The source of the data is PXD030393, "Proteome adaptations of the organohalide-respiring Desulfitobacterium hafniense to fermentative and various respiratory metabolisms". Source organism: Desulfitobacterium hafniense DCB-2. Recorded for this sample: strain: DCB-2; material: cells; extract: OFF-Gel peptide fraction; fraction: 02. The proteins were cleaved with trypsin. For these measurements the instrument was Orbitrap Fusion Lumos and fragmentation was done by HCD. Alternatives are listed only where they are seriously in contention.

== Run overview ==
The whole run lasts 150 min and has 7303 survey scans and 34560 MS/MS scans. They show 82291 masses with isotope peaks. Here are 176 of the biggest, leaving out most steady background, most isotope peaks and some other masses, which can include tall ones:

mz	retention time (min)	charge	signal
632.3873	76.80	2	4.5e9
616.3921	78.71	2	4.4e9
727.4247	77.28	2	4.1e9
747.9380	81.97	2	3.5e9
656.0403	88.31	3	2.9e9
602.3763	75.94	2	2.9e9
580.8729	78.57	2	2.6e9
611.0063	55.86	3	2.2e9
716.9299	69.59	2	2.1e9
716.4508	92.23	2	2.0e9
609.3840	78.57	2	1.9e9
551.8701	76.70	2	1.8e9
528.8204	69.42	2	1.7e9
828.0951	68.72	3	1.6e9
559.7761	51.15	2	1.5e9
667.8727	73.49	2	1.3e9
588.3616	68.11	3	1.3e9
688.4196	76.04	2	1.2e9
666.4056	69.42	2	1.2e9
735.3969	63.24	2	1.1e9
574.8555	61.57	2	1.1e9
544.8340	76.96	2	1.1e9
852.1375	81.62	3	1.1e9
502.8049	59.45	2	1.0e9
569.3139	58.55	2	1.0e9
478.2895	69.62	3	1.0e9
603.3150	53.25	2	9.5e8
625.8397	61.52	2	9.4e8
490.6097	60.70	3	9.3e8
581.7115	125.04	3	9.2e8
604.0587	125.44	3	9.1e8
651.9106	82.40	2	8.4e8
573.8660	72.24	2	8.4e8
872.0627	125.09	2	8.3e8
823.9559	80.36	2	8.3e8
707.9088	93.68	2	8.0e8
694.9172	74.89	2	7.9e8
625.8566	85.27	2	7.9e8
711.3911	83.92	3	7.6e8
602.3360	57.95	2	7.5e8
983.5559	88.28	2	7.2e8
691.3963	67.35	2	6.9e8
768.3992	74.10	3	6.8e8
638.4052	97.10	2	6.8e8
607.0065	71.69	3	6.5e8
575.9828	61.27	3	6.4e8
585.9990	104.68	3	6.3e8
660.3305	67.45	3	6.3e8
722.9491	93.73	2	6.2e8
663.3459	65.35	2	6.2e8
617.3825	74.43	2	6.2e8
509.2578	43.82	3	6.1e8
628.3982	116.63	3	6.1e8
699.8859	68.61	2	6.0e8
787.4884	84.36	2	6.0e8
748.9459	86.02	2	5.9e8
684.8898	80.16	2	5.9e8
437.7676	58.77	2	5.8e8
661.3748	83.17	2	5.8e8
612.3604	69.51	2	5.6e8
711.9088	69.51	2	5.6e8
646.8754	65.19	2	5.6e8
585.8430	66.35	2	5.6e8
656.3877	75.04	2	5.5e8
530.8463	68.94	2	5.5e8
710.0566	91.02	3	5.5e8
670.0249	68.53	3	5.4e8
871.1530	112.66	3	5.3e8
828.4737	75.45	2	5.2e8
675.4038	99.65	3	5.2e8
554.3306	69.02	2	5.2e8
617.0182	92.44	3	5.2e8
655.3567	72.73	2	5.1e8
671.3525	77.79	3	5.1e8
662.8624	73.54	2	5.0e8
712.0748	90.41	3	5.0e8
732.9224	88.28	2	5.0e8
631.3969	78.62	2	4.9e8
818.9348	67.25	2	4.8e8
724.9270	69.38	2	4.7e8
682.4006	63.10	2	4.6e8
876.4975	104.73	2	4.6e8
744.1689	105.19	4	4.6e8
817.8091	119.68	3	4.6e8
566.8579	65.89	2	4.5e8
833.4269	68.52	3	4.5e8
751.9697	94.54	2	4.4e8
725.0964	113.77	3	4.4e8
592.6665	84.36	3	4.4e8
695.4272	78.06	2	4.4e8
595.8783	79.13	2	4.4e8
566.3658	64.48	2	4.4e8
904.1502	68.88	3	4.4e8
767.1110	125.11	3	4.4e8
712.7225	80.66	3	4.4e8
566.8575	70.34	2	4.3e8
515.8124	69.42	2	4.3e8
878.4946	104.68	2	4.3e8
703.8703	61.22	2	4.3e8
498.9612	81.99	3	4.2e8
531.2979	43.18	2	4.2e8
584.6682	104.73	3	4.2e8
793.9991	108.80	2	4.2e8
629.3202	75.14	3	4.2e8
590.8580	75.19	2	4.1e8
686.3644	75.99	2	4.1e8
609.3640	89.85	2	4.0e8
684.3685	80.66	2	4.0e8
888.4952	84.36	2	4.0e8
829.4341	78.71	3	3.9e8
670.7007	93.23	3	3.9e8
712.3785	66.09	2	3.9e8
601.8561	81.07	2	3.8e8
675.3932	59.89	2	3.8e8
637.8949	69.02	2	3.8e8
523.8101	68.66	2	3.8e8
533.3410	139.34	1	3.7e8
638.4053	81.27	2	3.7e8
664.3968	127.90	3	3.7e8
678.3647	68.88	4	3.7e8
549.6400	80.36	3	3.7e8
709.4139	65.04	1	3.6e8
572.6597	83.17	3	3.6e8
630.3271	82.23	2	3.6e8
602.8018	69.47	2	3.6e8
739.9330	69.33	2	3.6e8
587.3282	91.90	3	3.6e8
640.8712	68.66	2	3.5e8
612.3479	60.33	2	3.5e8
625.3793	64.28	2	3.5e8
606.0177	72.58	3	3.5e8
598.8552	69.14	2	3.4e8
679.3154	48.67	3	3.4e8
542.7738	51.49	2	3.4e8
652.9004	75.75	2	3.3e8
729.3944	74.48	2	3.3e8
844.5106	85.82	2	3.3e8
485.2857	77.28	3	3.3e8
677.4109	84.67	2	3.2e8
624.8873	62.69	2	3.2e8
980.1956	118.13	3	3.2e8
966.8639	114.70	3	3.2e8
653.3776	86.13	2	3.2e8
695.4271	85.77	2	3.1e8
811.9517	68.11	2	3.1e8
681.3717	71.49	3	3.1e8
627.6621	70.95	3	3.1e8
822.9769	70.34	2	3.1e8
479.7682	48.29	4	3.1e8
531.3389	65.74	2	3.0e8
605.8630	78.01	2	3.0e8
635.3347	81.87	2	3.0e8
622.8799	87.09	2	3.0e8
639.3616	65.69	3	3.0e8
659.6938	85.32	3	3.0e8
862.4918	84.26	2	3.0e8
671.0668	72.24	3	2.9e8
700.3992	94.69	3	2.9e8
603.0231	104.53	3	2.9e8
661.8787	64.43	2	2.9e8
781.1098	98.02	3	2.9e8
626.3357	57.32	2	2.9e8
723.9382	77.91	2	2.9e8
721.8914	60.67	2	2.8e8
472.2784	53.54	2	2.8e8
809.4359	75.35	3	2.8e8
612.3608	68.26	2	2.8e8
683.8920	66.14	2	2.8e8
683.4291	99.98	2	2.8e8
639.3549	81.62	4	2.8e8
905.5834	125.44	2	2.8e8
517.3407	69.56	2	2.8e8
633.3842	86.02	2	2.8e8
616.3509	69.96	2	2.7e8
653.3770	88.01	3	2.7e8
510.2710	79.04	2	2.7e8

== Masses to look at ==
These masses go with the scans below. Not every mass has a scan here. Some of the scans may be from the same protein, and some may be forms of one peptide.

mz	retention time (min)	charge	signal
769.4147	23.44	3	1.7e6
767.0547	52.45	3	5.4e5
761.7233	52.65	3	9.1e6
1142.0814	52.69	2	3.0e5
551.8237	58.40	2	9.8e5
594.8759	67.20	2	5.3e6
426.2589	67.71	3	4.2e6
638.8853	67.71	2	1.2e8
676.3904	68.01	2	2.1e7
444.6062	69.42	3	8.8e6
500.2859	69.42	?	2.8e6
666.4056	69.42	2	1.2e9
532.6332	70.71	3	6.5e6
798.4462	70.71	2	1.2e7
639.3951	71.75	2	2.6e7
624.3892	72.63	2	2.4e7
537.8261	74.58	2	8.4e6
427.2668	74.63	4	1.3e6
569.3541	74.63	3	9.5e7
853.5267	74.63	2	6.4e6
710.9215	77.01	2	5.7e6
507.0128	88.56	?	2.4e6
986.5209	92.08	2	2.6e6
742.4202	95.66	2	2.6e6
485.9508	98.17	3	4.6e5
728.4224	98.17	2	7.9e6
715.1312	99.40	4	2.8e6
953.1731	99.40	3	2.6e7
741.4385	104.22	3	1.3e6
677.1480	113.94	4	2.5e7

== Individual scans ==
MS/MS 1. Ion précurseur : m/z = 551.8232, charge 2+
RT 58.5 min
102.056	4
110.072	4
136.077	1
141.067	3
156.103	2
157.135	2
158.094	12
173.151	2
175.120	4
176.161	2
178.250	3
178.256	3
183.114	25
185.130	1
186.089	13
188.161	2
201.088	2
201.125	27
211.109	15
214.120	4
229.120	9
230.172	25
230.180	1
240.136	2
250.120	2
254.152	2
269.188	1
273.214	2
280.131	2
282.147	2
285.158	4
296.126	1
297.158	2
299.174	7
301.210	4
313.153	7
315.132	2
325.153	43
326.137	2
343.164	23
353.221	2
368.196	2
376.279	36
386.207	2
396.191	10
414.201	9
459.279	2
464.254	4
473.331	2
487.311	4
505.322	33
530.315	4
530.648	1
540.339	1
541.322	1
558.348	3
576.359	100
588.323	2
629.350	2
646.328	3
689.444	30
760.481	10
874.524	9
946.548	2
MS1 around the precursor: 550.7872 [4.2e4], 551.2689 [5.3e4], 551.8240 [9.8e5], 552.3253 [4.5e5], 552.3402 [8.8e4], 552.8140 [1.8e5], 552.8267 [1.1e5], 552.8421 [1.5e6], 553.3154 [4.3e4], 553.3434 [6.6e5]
Assigned peaks:
  376.279 y1
  505.322 y2
  576.359 y3
  689.444 y4
  760.481 y5
  874.524 y6
  229.120 b2
  343.164 b3
  414.201 b4
  487.311 y2-H2O
  558.348 y3-H2O
  211.109 b2-H2O
  325.153 b3-H2O
  326.137 b3-NH3
  396.191 b4-H2O
  102.056 a1
  201.125 a2
  386.207 a4
  157.135 internal AI-CO
  158.094 internal NA-CO
  185.130 internal AI
  186.089 internal NA
  201.088 internal AE
  214.120 internal VN
  285.158 internal VNA
  299.174 internal NAI
  230.172 whole tag
Match: EVNAIAEK[+229.1629], 99%
Source protein: Large ribosomal subunit protein bL17 (rplQ, B8G1Z5)

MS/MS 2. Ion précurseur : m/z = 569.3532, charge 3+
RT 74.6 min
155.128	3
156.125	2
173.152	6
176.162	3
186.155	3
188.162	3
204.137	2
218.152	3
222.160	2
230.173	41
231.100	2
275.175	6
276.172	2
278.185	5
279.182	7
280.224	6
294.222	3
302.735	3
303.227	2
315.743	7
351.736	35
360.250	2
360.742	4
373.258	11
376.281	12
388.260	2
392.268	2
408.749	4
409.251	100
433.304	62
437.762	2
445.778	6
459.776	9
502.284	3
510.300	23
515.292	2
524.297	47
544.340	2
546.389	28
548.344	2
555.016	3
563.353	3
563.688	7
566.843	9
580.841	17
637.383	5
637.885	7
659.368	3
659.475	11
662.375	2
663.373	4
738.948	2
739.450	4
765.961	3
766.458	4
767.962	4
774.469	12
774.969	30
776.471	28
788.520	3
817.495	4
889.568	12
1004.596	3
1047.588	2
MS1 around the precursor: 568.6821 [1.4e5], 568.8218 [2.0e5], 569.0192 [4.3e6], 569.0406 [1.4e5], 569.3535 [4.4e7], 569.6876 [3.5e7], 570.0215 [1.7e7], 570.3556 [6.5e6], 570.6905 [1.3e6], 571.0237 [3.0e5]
Assigned peaks:
  376.281 y1
  433.304 y2
  546.389 y3
  659.475 y4
  788.520 y5
  889.568 y6
  1004.596 y7
  294.222 b1++
  351.736 b2++
  817.495 b3
  409.251 b3++
  459.776 b4++
  1047.588 b5
  524.297 b5++
  580.841 b6++
  637.383 b7++
  515.292 b5-H2O++
  563.353 prec-H2O+++
  231.100 internal TE
  230.173 whole tag
  637.885 b7++ M+1
Match: [+229.1629]-K[+229.1629]DDTELLGK[+229.1629], 99%
Source protein: Extracellular solute-binding protein family 3 (Dhaf_4550, B8FWQ3)

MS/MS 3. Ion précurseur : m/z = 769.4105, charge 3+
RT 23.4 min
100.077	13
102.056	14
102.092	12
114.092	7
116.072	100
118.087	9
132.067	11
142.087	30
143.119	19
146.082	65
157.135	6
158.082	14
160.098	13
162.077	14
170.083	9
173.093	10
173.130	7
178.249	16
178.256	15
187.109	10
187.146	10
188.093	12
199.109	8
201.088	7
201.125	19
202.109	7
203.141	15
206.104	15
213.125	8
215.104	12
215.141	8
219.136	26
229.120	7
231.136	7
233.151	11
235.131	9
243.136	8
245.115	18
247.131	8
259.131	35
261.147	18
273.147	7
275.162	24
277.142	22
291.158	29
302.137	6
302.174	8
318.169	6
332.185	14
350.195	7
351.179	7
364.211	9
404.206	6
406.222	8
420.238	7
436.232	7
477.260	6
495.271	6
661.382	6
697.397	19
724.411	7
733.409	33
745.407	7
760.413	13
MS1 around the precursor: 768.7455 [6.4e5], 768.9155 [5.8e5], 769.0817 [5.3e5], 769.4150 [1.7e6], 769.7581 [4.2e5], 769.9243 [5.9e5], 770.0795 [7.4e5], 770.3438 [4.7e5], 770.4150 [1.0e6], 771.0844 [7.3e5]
Assigned peaks: no assignments
Match: no confident match

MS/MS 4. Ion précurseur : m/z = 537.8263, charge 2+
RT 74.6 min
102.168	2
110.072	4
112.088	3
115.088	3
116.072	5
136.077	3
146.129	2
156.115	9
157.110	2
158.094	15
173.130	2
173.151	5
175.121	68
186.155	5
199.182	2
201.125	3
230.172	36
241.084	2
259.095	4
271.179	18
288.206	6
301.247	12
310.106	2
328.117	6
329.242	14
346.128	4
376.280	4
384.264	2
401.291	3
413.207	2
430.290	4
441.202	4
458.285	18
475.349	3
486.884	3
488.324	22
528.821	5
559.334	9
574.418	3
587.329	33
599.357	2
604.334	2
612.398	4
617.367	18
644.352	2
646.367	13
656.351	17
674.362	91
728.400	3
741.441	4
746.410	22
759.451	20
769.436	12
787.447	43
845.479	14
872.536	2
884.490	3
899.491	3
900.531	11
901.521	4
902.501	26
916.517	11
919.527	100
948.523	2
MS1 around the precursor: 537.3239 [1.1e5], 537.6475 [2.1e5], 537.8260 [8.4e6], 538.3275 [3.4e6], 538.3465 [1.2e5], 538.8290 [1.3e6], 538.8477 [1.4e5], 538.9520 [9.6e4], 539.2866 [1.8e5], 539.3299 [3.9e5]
Assigned peaks:
  175.121 y1
  288.206 y2
  401.291 y3
  488.324 y4
  617.367 y5
  746.410 y6
  329.242 b1
  458.285 b2
  587.329 b3
  674.362 b4
  787.447 b5
  900.531 b6
  157.110 y1-H2O
  158.094 y1-NH3
  271.179 y2-NH3
  384.264 y3-NH3
  599.357 y5-H2O
  728.400 y6-H2O
  656.351 b4-H2O
  769.436 b5-H2O
  301.247 a1
  430.290 a2
  559.334 a3
  646.367 a4
  759.451 a5
  872.536 a6
  528.821 prec-H2O++
  173.130 internal SI-CO
  201.125 internal SI
  241.084 internal EE-H2O
  259.095 internal EE
  328.117 internal EES-H2O
  346.128 internal EES
  112.088 imm(R-NH3)
  230.172 whole tag
Match: [+229.1629]-VEESILR, 50% / [+229.1629]-VEESIIR, 50%
The sequence fits with Ile and with Leu.
Source protein: ATPase (Dhaf_2757, B8FWH0)

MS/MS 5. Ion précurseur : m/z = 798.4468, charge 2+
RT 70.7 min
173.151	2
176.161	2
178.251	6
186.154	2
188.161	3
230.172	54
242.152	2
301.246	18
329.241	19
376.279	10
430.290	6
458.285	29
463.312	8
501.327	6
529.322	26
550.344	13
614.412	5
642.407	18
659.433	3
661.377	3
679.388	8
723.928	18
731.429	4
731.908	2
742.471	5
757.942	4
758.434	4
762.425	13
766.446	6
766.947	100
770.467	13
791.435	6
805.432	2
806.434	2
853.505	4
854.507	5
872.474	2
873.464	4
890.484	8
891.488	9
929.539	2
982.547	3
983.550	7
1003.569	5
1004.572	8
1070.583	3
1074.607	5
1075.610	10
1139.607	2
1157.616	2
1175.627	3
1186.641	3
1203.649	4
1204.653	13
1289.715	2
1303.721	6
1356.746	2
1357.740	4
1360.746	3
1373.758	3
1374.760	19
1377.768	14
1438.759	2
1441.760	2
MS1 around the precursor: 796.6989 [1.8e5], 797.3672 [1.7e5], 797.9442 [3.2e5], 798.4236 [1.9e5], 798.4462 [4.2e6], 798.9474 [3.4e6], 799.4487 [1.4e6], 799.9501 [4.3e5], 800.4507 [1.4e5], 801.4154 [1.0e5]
Assigned peaks:
  376.279 y1
  463.312 y2
  550.344 y3
  679.388 y4
  329.241 b1
  458.285 b2
  529.322 b3
  642.407 b4
  770.467 b5
  661.377 y4-H2O
  762.425 y5-CH4SO
  890.484 y6-CH4SO
  1003.569 y7-CH4SO
  1074.607 y8-CH4SO
  1203.649 y9-CH4SO
  853.505 b6-CH4SO
  982.547 b7-CH4SO
  301.246 a1
  430.290 a2
  501.327 a3
  614.412 a4
  742.471 a5
  766.446 prec-CH4SO++
  230.172 whole tag
  891.488 y6-CH4SO M+1
Match: [+229.1629]-VEALQM[+15.9949]ESSK[+229.1629], 99%
Source protein: Uncharacterized protein (Dhaf_1484, B8FP11)

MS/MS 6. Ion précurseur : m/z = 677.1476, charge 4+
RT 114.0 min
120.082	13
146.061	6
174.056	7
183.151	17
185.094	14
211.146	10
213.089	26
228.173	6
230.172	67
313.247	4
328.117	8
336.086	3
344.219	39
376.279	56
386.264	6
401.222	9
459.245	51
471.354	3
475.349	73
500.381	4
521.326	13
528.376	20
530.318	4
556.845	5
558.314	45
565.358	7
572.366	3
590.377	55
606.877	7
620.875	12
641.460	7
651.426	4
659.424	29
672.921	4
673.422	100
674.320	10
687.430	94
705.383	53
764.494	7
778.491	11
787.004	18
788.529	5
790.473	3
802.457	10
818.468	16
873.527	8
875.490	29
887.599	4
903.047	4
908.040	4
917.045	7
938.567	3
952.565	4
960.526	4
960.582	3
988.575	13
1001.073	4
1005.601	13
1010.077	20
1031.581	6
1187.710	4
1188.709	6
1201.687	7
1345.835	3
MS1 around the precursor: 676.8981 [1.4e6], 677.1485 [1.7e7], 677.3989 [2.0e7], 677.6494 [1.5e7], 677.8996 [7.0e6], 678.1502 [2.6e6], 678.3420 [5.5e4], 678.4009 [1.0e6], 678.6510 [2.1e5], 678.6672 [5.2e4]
Assigned peaks: no assignments
Match: unknown

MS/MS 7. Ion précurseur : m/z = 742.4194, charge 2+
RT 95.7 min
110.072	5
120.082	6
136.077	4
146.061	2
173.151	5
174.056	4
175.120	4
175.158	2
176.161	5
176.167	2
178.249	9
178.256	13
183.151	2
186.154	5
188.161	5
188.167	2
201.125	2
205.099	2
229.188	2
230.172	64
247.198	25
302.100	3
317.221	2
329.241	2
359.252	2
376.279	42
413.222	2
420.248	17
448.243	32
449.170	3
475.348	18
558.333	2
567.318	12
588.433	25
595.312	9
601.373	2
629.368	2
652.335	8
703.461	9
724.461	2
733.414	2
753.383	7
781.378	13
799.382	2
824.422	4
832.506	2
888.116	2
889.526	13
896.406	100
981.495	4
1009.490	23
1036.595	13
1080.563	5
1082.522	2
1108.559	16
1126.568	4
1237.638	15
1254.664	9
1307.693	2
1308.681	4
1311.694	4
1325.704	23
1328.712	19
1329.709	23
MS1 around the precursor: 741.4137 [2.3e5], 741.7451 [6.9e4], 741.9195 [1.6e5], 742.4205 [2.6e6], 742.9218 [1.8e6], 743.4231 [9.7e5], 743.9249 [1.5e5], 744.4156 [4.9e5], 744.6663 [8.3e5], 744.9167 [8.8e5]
Assigned peaks:
  376.279 y1
  475.348 y2
  588.433 y3
  703.461 y4
  832.506 y5
  889.526 y6
  1036.595 y7
  448.243 b1
  595.312 b2
  652.335 b3
  781.378 b4
  896.406 b5
  1009.490 b6
  1108.559 b7
  359.252 y1-NH3
  420.248 a1
  567.318 a2
  753.383 a4
  981.495 a6
  1080.563 a7
  733.414 prec-H2O++
  205.099 internal FG
  302.100 internal GED
  449.170 internal FGED
  120.082 imm(F)
  230.172 whole tag
Match: [+229.1629]-W[+31.9898]FGEDIVK[+229.1629], 90%
Source protein: Extracellular solute-binding protein family 3 (Dhaf_4550, B8FWQ3)

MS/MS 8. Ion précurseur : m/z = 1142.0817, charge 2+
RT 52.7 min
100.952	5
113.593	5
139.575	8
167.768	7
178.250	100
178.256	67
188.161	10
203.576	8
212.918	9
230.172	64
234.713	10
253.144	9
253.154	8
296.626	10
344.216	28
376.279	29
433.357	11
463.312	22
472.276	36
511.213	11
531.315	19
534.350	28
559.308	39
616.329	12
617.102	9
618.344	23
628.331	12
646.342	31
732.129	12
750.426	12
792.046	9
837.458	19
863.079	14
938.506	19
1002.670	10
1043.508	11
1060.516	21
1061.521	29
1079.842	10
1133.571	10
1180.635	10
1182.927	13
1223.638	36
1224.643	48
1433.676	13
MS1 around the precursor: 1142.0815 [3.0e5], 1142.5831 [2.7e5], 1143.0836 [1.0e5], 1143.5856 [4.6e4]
Assigned peaks:
  376.279 y1
  463.312 y2
  534.350 y3
  750.426 y5
  837.458 y6
  938.506 y7
  1223.638 y10
  344.216 b1
  472.276 b2
  559.308 b3
  646.342 b4
  1060.516 b8
  628.331 b4-H2O
  531.315 a3
  618.344 a4
  1133.571 prec-NH3++
  230.172 whole tag
  1224.643 y10 M+1
Match: [+229.1629]-NQSSPSTEPSTTSSEASK[+229.1629], 99%
Source protein: Inner-membrane translocator (Dhaf_2257, B8FSS7)

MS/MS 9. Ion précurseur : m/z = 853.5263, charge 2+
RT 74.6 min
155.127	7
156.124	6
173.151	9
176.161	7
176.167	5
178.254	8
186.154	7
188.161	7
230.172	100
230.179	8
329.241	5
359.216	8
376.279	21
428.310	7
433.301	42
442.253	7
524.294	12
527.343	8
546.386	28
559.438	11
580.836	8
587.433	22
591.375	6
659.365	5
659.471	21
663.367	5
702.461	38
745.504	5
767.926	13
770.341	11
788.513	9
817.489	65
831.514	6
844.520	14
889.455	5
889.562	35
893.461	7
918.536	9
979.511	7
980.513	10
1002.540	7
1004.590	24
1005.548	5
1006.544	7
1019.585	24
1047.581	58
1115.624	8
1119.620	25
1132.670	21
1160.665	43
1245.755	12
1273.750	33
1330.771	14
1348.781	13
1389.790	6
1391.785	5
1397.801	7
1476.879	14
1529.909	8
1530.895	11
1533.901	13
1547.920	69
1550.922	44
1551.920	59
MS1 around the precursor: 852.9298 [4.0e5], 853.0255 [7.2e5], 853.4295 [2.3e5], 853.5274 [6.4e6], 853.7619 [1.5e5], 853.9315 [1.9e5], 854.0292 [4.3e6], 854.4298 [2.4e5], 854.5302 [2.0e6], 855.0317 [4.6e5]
The same neutral mass as scan 2, in a different charge state and at about the same time. The peaks in common include that scan's b6++, y1, y2, y3, y4, y5, y6 and y7.
Assigned peaks:
  376.279 y1
  433.301 y2
  546.386 y3
  659.471 y4
  788.513 y5
  889.562 y6
  1004.590 y7
  1119.620 y8
  587.433 b1
  702.461 b2
  817.489 b3
  918.536 b4
  1047.581 b5
  524.294 b5++
  1160.665 b6
  580.836 b6++
  1273.750 b7
  1330.771 b8
  559.438 a1
  1019.585 a5
  1132.670 a6
  1245.755 a7
  844.520 prec-H2O++
  230.172 whole tag
Match: [+229.1629]-K[+229.1629]DDTELLGK[+229.1629], 99%
Source protein: Extracellular solute-binding protein family 3 (Dhaf_4550, B8FWQ3)

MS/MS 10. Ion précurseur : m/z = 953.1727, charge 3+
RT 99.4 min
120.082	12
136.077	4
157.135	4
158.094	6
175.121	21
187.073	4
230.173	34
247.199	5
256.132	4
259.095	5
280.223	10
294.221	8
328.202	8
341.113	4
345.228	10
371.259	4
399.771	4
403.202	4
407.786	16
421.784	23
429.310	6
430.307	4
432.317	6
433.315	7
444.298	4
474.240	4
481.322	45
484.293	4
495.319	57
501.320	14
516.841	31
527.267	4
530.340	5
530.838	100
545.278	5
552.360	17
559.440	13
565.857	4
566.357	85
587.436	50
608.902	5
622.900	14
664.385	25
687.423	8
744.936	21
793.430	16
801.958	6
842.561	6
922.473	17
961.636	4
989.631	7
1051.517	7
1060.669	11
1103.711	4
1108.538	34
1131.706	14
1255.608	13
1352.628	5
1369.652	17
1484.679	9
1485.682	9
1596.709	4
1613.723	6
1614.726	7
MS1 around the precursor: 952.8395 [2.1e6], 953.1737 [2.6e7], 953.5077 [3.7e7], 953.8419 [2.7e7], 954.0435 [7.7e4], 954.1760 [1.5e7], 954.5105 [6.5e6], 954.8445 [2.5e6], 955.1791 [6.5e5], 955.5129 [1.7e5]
Assigned peaks:
  175.121 y1
  345.228 y3
  444.298 y4
  501.320 y5
  664.385 y6
  793.430 y7
  922.473 y8
  1051.517 y9
  1108.538 y10
  1255.608 y11
  1369.652 y12
  1484.679 y13
  1613.723 y14
  587.436 b1
  294.221 b1++
  371.259 b3++
  842.561 b4
  421.784 b4++
  989.631 b5
  495.319 b5++
  1060.669 b6
  530.838 b6++
  1131.706 b7
  566.357 b7++
  622.900 b8++
  687.423 b9++
  744.936 b10++
  801.958 b11++
  158.094 y1-NH3
  328.202 y3-NH3
  484.293 y5-NH3
  1352.628 y12-NH3
  1596.709 y14-NH3
  559.440 a1
  961.636 a5
  1103.711 a7
  187.073 internal GE
  256.132 internal PGT
  259.095 internal EE
  403.202 internal PGTF
  474.240 internal PGTFA
  545.278 internal PGTFAA
  120.082 imm(F)
  136.077 imm(Y)
  230.173 whole tag
  1485.682 y13 M+1
  1614.726 y14 M+1
Match: [+229.1629]-K[+229.1629]PGTFAAIEDNFGEEEYGVGLR, 99%
Source protein: Extracellular solute-binding protein family 3 (Dhaf_4550, B8FWQ3)

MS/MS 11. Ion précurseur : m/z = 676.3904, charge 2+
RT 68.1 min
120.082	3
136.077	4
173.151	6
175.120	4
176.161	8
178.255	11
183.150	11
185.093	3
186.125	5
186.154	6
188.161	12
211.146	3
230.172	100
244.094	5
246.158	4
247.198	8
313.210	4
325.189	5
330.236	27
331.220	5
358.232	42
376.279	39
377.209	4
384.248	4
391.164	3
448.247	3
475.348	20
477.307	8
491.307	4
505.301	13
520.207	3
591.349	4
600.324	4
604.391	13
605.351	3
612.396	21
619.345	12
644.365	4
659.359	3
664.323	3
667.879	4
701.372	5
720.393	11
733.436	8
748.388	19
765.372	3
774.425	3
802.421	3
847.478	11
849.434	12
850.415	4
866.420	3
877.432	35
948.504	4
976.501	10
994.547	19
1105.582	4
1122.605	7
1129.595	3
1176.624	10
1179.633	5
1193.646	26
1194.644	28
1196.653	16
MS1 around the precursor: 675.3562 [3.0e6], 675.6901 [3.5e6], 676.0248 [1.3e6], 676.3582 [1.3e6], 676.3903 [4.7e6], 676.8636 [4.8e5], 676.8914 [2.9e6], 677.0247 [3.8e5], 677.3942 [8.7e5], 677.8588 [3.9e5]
Assigned peaks:
  376.279 y1
  475.348 y2
  604.391 y3
  733.436 y4
  847.478 y5
  994.547 y6
  358.232 b1
  505.301 b2
  619.345 b3
  748.388 b4
  877.432 b5
  976.501 b6
  330.236 a1
  477.307 a2
  591.349 a3
  720.393 a4
  849.434 a5
  948.504 a6
  667.879 prec-NH3++
  244.094 internal NE
  391.164 internal FNE
  520.207 internal FNEE
  120.082 imm(F)
  230.172 whole tag
Match: [+229.1629]-QFNEEVK[+229.1629], 99%
Source protein: Uncharacterized protein (Dhaf_1484, B8FP11)

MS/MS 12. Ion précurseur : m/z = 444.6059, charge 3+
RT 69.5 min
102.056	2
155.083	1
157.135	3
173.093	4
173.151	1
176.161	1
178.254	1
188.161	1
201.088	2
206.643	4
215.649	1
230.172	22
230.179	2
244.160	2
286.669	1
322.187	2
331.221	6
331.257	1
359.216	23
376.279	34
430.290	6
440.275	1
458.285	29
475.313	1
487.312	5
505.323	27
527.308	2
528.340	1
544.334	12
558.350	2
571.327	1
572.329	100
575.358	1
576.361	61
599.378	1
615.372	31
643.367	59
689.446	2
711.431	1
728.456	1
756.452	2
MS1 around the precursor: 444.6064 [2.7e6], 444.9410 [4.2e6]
Compared with scan 1, the neutral mass is about 229.16 Da heavier. Recurring here: scan 1's y1, y2, y3 and y4. Moved by the same mass: scan 1's b2 to 458.285, b3 to 572.329, b4 to 643.367.
Assigned peaks:
  376.279 y1
  505.323 y2
  576.361 y3
  689.446 y4
  359.216 b1
  458.285 b2
  572.329 b3
  643.367 b4
  756.452 b5
  487.312 y2-H2O
  244.160 y2-H2O++
  558.350 y3-H2O
  440.275 b2-H2O
  331.221 a1
  430.290 a2
  544.334 a3
  615.372 a4
  728.456 a5
  173.093 internal AE-CO
  201.088 internal AE
  102.056 imm(E)
  230.172 whole tag
Match: [+229.1629]-EVNAIAEK[+229.1629], 99%
Source protein: Large ribosomal subunit protein bL17 (rplQ, B8G1Z5)

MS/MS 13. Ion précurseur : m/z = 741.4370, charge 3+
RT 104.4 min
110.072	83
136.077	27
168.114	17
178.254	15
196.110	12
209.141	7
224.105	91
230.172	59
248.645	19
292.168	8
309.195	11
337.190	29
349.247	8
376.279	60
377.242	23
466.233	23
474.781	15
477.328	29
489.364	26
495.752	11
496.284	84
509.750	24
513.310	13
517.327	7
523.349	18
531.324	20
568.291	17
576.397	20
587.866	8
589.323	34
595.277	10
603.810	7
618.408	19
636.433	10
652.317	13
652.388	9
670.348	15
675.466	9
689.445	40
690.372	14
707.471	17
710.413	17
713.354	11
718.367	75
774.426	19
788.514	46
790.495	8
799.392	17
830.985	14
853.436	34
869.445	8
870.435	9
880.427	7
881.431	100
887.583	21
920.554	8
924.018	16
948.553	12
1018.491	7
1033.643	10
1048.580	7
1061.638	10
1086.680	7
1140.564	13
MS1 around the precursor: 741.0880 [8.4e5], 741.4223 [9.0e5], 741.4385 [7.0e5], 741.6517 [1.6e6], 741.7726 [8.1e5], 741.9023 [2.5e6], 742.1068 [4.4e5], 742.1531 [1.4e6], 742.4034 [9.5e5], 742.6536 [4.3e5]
Assigned peaks:
  376.279 y1
  477.328 y2
  576.397 y3
  675.466 y4
  790.495 y5
  1048.580 y7
  948.553 b6
  474.781 b6++
  1061.638 b7
  531.324 b7++
  587.866 b8++
  652.388 b9++
  774.426 b11++
  924.018 b14++
  710.413 y10-H2O++
  920.554 a6
  1033.643 a7
  136.077 imm(Y)
  230.172 whole tag
Match: [+229.1629]-RNALTYLLEEDVVTK[+229.1629], 99%
Source protein: Large ribosomal subunit protein bL17 (rplQ, B8G1Z5)

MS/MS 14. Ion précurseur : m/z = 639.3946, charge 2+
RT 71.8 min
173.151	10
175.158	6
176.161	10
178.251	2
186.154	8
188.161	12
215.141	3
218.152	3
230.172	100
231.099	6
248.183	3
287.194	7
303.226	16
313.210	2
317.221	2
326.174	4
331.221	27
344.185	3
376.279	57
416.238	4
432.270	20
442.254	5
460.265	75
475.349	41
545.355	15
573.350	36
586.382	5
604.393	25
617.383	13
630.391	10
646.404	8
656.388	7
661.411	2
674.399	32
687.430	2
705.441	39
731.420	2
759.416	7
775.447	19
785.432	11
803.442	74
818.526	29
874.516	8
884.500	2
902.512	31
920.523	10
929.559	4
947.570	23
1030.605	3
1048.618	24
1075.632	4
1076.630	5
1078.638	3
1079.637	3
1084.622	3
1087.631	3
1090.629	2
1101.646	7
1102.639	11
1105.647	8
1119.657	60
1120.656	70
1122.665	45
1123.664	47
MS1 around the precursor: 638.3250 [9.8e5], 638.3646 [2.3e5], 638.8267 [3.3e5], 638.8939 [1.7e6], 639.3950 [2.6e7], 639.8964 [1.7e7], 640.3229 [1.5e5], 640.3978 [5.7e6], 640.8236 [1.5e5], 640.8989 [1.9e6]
Assigned peaks:
  376.279 y1
  475.349 y2
  604.393 y3
  705.441 y4
  818.526 y5
  947.570 y6
  331.221 b1
  460.265 b2
  573.350 b3
  674.399 b4
  803.442 b5
  902.512 b6
  586.382 y3-H2O
  687.430 y4-H2O
  929.559 y6-H2O
  442.254 b2-H2O
  656.388 b4-H2O
  785.432 b5-H2O
  884.500 b6-H2O
  303.226 a1
  432.270 a2
  545.355 a3
  646.404 a4
  775.447 a5
  874.516 a6
  630.391 prec-H2O++
  215.141 internal LT
  231.099 internal TE
  326.174 internal ELT-H2O
  344.185 internal ELT
  230.172 whole tag
Match: [+229.1629]-TELTEVK[+229.1629], 99%
Source protein: Uncharacterized protein (Dhaf_1484, B8FP11)

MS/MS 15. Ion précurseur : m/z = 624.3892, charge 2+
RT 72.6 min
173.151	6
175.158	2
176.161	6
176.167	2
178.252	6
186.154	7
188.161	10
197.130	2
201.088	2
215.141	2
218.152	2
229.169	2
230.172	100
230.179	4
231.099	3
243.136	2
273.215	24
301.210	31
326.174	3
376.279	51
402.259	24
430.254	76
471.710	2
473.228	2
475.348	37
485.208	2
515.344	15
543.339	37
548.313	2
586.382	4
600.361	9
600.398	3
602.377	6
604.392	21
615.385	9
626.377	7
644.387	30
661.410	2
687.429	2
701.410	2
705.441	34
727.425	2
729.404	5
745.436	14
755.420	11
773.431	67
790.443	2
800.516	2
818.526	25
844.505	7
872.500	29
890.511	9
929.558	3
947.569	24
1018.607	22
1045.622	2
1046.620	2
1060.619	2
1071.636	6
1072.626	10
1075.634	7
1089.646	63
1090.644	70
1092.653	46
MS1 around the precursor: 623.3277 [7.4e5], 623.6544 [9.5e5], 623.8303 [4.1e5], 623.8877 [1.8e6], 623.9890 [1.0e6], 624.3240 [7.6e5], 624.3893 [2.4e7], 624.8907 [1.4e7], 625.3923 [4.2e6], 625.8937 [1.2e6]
Assigned peaks:
  376.279 y1
  475.348 y2
  604.392 y3
  705.441 y4
  818.526 y5
  947.569 y6
  301.210 b1
  430.254 b2
  543.339 b3
  644.387 b4
  773.431 b5
  872.500 b6
  586.382 y3-H2O
  687.429 y4-H2O
  800.516 y5-H2O
  929.558 y6-H2O
  626.377 b4-H2O
  755.420 b5-H2O
  273.215 a1
  402.259 a2
  515.344 a3
  745.436 a5
  844.505 a6
  615.385 prec-H2O++
  197.130 internal LT-H2O
  215.141 internal LT
  231.099 internal TE
  243.136 internal EL
  473.228 internal ELTE
  230.172 whole tag
Match: [+229.1629]-AELTEVK[+229.1629], 99%
Source protein: Uncharacterized protein (Dhaf_1484, B8FP11)

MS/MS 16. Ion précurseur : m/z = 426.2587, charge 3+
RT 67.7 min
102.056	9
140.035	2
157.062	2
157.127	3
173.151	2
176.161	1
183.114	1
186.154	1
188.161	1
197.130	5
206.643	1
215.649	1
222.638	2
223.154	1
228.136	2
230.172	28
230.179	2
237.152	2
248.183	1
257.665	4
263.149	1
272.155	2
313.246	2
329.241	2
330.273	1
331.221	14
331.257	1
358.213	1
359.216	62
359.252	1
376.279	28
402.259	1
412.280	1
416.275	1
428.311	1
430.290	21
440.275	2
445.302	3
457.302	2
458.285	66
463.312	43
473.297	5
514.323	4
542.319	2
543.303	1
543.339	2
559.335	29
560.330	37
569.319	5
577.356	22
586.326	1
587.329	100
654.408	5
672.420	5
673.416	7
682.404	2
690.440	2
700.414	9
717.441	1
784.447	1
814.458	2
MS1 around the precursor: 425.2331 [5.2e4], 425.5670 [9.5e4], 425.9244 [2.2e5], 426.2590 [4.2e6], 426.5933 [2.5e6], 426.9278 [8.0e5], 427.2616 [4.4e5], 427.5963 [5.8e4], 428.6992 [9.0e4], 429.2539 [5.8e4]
Assigned peaks:
  376.279 y1
  463.312 y2
  577.356 y3
  690.440 y4
  359.216 b1
  458.285 b2
  587.329 b3
  700.414 b4
  814.458 b5
  359.252 y1-NH3
  445.302 y2-H2O
  223.154 y2-H2O++
  560.330 y3-NH3
  673.416 y4-NH3
  440.275 b2-H2O
  569.319 b3-H2O
  682.404 b4-H2O
  331.221 a1
  430.290 a2
  559.335 a3
  672.420 a4
  228.136 internal LN
  102.056 imm(E)
  230.172 whole tag
Match: [+229.1629]-EVELNSK[+229.1629], 98%
Source protein: Extracellular solute-binding protein family 3 (Dhaf_4550, B8FWQ3)

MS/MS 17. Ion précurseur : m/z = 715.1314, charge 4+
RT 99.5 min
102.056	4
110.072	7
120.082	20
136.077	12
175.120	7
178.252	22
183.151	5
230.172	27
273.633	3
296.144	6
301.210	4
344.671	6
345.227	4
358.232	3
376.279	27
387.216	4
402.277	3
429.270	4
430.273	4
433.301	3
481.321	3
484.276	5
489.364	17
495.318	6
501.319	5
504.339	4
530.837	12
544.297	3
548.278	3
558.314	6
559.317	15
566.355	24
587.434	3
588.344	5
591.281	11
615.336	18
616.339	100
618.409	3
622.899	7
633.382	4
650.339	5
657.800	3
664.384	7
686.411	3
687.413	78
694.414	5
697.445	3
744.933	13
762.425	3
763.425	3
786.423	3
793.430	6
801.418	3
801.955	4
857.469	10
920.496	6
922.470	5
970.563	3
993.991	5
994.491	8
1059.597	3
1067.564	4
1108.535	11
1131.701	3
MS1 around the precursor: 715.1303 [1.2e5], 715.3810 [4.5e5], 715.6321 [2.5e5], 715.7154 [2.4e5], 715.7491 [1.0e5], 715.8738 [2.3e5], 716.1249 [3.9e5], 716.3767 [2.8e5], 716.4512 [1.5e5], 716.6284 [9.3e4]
The same neutral mass as scan 10, in a different charge state and at about the same time. Shared peaks include scan 10's b11++, y1, y3, y5, y6, y7, y8 and y10.
Assigned peaks:
  175.120 y1
  345.227 y3
  501.319 y5
  664.384 y6
  793.430 y7
  922.470 y8
  1108.535 y10
  587.434 b1
  495.318 b5++
  530.837 b6++
  1131.701 b7
  566.355 b7++
  622.899 b8++
  687.413 b9++
  744.933 b10++
  801.955 b11++
  102.056 imm(E)
  120.082 imm(F)
  136.077 imm(Y)
  230.172 whole tag
Match: [+229.1629]-K[+229.1629]PGTFAAIEDNFGEEEYGVGLR, 99%
Source protein: Extracellular solute-binding protein family 3 (Dhaf_4550, B8FWQ3)

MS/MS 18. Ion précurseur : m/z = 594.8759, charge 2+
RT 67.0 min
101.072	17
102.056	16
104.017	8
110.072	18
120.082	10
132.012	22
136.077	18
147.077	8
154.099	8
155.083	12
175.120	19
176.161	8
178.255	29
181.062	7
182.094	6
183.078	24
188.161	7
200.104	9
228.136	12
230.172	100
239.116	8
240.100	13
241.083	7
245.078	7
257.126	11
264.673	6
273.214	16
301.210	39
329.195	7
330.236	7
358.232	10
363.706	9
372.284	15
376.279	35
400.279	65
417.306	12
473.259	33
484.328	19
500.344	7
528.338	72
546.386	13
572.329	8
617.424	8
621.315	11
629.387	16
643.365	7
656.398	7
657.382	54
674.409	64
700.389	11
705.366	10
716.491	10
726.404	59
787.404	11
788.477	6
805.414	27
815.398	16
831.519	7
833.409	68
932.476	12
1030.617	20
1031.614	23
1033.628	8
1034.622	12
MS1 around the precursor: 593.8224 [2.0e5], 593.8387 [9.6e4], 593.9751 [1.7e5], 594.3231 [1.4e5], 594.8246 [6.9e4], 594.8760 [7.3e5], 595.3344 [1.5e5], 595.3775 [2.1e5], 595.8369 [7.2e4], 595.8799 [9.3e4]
Assigned peaks:
  376.279 y1
  546.386 y3
  617.424 y4
  716.491 y5
  831.519 y6
  358.232 b1
  473.259 b2
  572.329 b3
  643.365 b4
  700.389 b5
  330.236 a1
  101.072 imm(Q)
  230.172 whole tag
Match: [+229.1629]-QDVAGIK[+229.1629], 90%
Source protein: Uncharacterized protein (Dhaf_1484, B8FP11)

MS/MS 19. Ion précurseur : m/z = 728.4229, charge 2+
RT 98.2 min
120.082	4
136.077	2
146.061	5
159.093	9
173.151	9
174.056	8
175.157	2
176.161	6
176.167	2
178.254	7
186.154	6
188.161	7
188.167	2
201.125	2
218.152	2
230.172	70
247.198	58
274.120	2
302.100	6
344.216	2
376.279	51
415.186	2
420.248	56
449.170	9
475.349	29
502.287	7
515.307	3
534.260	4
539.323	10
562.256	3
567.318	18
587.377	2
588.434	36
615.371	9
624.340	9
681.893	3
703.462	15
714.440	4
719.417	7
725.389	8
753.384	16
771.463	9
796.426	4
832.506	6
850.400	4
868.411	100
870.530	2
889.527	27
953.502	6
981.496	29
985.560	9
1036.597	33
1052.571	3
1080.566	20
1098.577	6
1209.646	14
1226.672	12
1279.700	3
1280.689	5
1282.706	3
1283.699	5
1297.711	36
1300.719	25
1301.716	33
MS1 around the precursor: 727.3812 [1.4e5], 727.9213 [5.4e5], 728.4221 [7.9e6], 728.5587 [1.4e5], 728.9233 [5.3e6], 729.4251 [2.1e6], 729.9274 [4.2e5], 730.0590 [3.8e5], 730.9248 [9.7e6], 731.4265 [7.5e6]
Against scan 7, the neutral mass is about 27.99 Da lighter. The peaks in common include that scan's y1, y2, y3, y4, y5, y6 and y7. Shifted by that mass: that scan's b1 to 420.248, b2 to 567.318, b3 to 624.340, b4 to 753.384, b5 to 868.411.
Assigned peaks:
  376.279 y1
  475.349 y2
  588.434 y3
  703.462 y4
  832.506 y5
  889.527 y6
  1036.597 y7
  420.248 b1
  567.318 b2
  624.340 b3
  753.384 b4
  868.411 b5
  981.496 b6
  1080.566 b7
  850.400 b5-H2O
  539.323 a2
  725.389 a4
  953.502 a6
  1052.571 a7
  719.417 prec-H2O++
  302.100 internal GED
  415.186 internal GEDI
  449.170 internal FGED
  120.082 imm(F)
  159.093 imm(W)
  230.172 whole tag
Match: [+229.1629]-W[+3.9949]FGEDIVK[+229.1629], 90%
Source protein: Extracellular solute-binding protein family 3 (Dhaf_4550, B8FWQ3)

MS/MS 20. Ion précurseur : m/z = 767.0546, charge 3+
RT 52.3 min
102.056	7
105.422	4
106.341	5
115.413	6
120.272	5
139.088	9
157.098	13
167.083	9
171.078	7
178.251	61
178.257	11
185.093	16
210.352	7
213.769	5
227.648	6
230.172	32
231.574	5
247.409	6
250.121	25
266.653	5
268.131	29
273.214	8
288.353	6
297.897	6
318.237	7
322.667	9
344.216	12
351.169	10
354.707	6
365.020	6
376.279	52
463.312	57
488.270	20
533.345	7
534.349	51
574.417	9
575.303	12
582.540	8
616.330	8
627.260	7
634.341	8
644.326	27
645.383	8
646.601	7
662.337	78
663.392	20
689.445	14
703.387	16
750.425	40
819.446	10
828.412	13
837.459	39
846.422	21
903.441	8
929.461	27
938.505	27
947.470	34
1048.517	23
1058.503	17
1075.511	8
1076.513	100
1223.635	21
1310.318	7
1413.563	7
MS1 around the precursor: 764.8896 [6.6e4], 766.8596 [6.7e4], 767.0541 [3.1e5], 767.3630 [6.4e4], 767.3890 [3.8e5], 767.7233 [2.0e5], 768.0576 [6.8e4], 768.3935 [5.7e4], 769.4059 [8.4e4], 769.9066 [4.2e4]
Assigned peaks: no assignments
Match: none found

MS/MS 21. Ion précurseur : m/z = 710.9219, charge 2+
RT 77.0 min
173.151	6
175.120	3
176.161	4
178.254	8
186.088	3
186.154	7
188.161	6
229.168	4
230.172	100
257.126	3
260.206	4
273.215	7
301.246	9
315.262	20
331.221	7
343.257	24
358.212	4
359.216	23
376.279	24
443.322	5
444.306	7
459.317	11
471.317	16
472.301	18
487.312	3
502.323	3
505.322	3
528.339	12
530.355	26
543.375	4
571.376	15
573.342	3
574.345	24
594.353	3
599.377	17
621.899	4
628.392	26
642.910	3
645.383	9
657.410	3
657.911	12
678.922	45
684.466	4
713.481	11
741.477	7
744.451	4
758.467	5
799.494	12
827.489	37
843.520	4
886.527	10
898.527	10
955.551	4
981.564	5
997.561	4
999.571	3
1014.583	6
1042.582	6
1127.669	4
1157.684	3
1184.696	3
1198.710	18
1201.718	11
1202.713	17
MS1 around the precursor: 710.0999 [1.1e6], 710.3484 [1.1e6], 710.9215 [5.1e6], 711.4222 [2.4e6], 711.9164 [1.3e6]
Assigned peaks:
  376.279 y1
  594.353 y3
  343.257 b1
  471.317 b2
  528.339 b3
  599.377 b4
  827.489 b6
  898.527 b7
  459.317 y2-CH4SO
  530.355 y3-CH4SO
  645.383 y4-CH4SO
  758.467 y5-CH4SO
  886.527 y7-CH4SO
  1014.583 y8-CH4SO
  981.564 b8-CH4SO
  315.262 a1
  443.322 a2
  799.494 a6
  678.922 prec-CH4SO++
  257.126 internal QGA
  230.172 whole tag
Match: [+229.1629]-LQGALDAM[+15.9949]K[+229.1629], 99%
Source protein: Extracellular solute-binding protein family 3 (Dhaf_4550, B8FWQ3)

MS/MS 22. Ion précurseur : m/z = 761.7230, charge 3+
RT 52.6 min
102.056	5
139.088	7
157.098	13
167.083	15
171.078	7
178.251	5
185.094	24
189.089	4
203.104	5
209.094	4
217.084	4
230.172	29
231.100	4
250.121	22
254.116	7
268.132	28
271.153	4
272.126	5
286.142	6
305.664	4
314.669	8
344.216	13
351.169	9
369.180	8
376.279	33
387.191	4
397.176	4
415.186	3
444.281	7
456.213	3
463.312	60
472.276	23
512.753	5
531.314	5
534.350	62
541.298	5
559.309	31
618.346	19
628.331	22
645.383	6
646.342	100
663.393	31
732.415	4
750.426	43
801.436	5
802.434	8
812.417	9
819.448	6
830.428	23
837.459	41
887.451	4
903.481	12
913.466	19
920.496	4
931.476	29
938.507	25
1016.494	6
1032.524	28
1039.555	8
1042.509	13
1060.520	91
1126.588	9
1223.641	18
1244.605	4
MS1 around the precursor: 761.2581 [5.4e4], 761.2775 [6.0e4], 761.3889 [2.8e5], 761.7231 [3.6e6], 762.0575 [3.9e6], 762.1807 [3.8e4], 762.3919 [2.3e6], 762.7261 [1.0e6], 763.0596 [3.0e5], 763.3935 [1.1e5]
Same neutral mass as scan 8, in a different charge state and at about the same time. Recurring here: scan 8's b8, y1, y2, y3, y5, y6, y7 and y10.
Assigned peaks:
  376.279 y1
  463.312 y2
  534.350 y3
  663.393 y4
  750.426 y5
  837.459 y6
  938.507 y7
  1039.555 y8
  1126.588 y9
  1223.641 y10
  344.216 b1
  472.276 b2
  559.309 b3
  646.342 b4
  830.428 b6
  931.476 b7
  1060.520 b8
  1244.605 b10
  645.383 y4-H2O
  732.415 y5-H2O
  819.448 y6-H2O
  920.496 y7-H2O
  541.298 b3-H2O
  628.331 b4-H2O
  812.417 b6-H2O
  913.466 b7-H2O
  1042.509 b8-H2O
  444.281 a2
  531.314 a3
  618.346 a4
  802.434 a6
  903.481 a7
  1032.524 a8
  157.098 internal SP-CO
  167.083 internal SP-H2O
  171.078 internal ST-H2O
  185.094 internal SP
  189.089 internal ST
  203.104 internal TT
  217.084 internal SE
  231.100 internal TE
  254.116 internal SSP-H2O
  268.132 internal PST-H2O
  272.126 internal SSP
  286.142 internal PST
  387.191 internal PSTT
  415.186 internal PSTE
  102.056 imm(E)
  230.172 whole tag
Match: [+229.1629]-NQSSPSTEPSTTSSEASK[+229.1629], 99%
Source protein: Inner-membrane translocator (Dhaf_2257, B8FSS7)

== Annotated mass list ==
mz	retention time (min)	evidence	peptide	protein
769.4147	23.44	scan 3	unassigned	-
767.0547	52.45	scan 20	unassigned	-
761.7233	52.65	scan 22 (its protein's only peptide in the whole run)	[+229.1629]-NQSSPSTEPSTTSSEASK[+229.1629]	Inner-membrane translocator (B8FSS7) (rests on one peptide)
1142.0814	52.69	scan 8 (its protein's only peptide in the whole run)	[+229.1629]-NQSSPSTEPSTTSSEASK[+229.1629]	Inner-membrane translocator (B8FSS7) (rests on one peptide)
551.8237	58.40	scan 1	EVNAIAEK[+229.1629]	rplQ
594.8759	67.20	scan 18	[+229.1629]-QDVAGIK[+229.1629]	Uncharacterized protein (B8FP11)
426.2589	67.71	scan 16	[+229.1629]-EVELNSK[+229.1629]	Extracellular solute-binding protein family 3 (B8FWQ3)
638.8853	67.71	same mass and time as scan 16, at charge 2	[+229.1629]-EVELNSK[+229.1629]	Extracellular solute-binding protein family 3 (B8FWQ3)
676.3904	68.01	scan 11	[+229.1629]-QFNEEVK[+229.1629]	Uncharacterized protein (B8FP11)
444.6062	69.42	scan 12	[+229.1629]-EVNAIAEK[+229.1629]	rplQ
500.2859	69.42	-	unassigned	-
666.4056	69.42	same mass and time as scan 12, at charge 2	[+229.1629]-EVNAIAEK[+229.1629]	rplQ
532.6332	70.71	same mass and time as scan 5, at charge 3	[+229.1629]-VEALQM[+15.9949]ESSK[+229.1629]	Uncharacterized protein (B8FP11)
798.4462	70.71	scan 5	[+229.1629]-VEALQM[+15.9949]ESSK[+229.1629]	Uncharacterized protein (B8FP11)
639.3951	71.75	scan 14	[+229.1629]-TELTEVK[+229.1629]	Uncharacterized protein (B8FP11)
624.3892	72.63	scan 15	[+229.1629]-AELTEVK[+229.1629]	Uncharacterized protein (B8FP11)
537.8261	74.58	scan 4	[+229.1629]-VEESILR (I or L uncertain)	ATPase (B8FWH0)
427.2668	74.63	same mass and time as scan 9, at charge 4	[+229.1629]-K[+229.1629]DDTELLGK[+229.1629]	Extracellular solute-binding protein family 3 (B8FWQ3)
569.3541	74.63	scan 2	[+229.1629]-K[+229.1629]DDTELLGK[+229.1629]	Extracellular solute-binding protein family 3 (B8FWQ3)
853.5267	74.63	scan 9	[+229.1629]-K[+229.1629]DDTELLGK[+229.1629]	Extracellular solute-binding protein family 3 (B8FWQ3)
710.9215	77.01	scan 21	[+229.1629]-LQGALDAM[+15.9949]K[+229.1629]	Extracellular solute-binding protein family 3 (B8FWQ3)
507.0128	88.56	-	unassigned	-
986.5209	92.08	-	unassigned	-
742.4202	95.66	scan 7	[+229.1629]-W[+31.9898]FGEDIVK[+229.1629]	Extracellular solute-binding protein family 3 (B8FWQ3)
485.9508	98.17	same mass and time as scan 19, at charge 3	[+229.1629]-W[+3.9949]FGEDIVK[+229.1629]	Extracellular solute-binding protein family 3 (B8FWQ3)
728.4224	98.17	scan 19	[+229.1629]-W[+3.9949]FGEDIVK[+229.1629]	Extracellular solute-binding protein family 3 (B8FWQ3)
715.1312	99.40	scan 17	[+229.1629]-K[+229.1629]PGTFAAIEDNFGEEEYGVGLR	Extracellular solute-binding protein family 3 (B8FWQ3)
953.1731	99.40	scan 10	[+229.1629]-K[+229.1629]PGTFAAIEDNFGEEEYGVGLR	Extracellular solute-binding protein family 3 (B8FWQ3)
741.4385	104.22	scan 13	[+229.1629]-RNALTYLLEEDVVTK[+229.1629]	rplQ
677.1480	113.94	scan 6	unassigned	-

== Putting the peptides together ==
- Scans 1, 12 and 13: 2 peptides of Large ribosomal subunit protein bL17 (rplQ, B8G1Z5). These scans cover residues 39-46 and 60-74 of its 112 residues.
- Scans 2, 7, 9, 10, 16, 17, 19 and 21: 5 peptides of Extracellular solute-binding protein family 3 (Dhaf_4550, B8FWQ3). These scans cover residues 99-105, 216-255 and 267-274 of its 274 residues.
- Scans 5, 11, 14, 15 and 18: 5 peptides of Uncharacterized protein (Dhaf_1484, B8FP11). These scans cover residues 26-46, 94-100 and 110-119 of its 139 residues.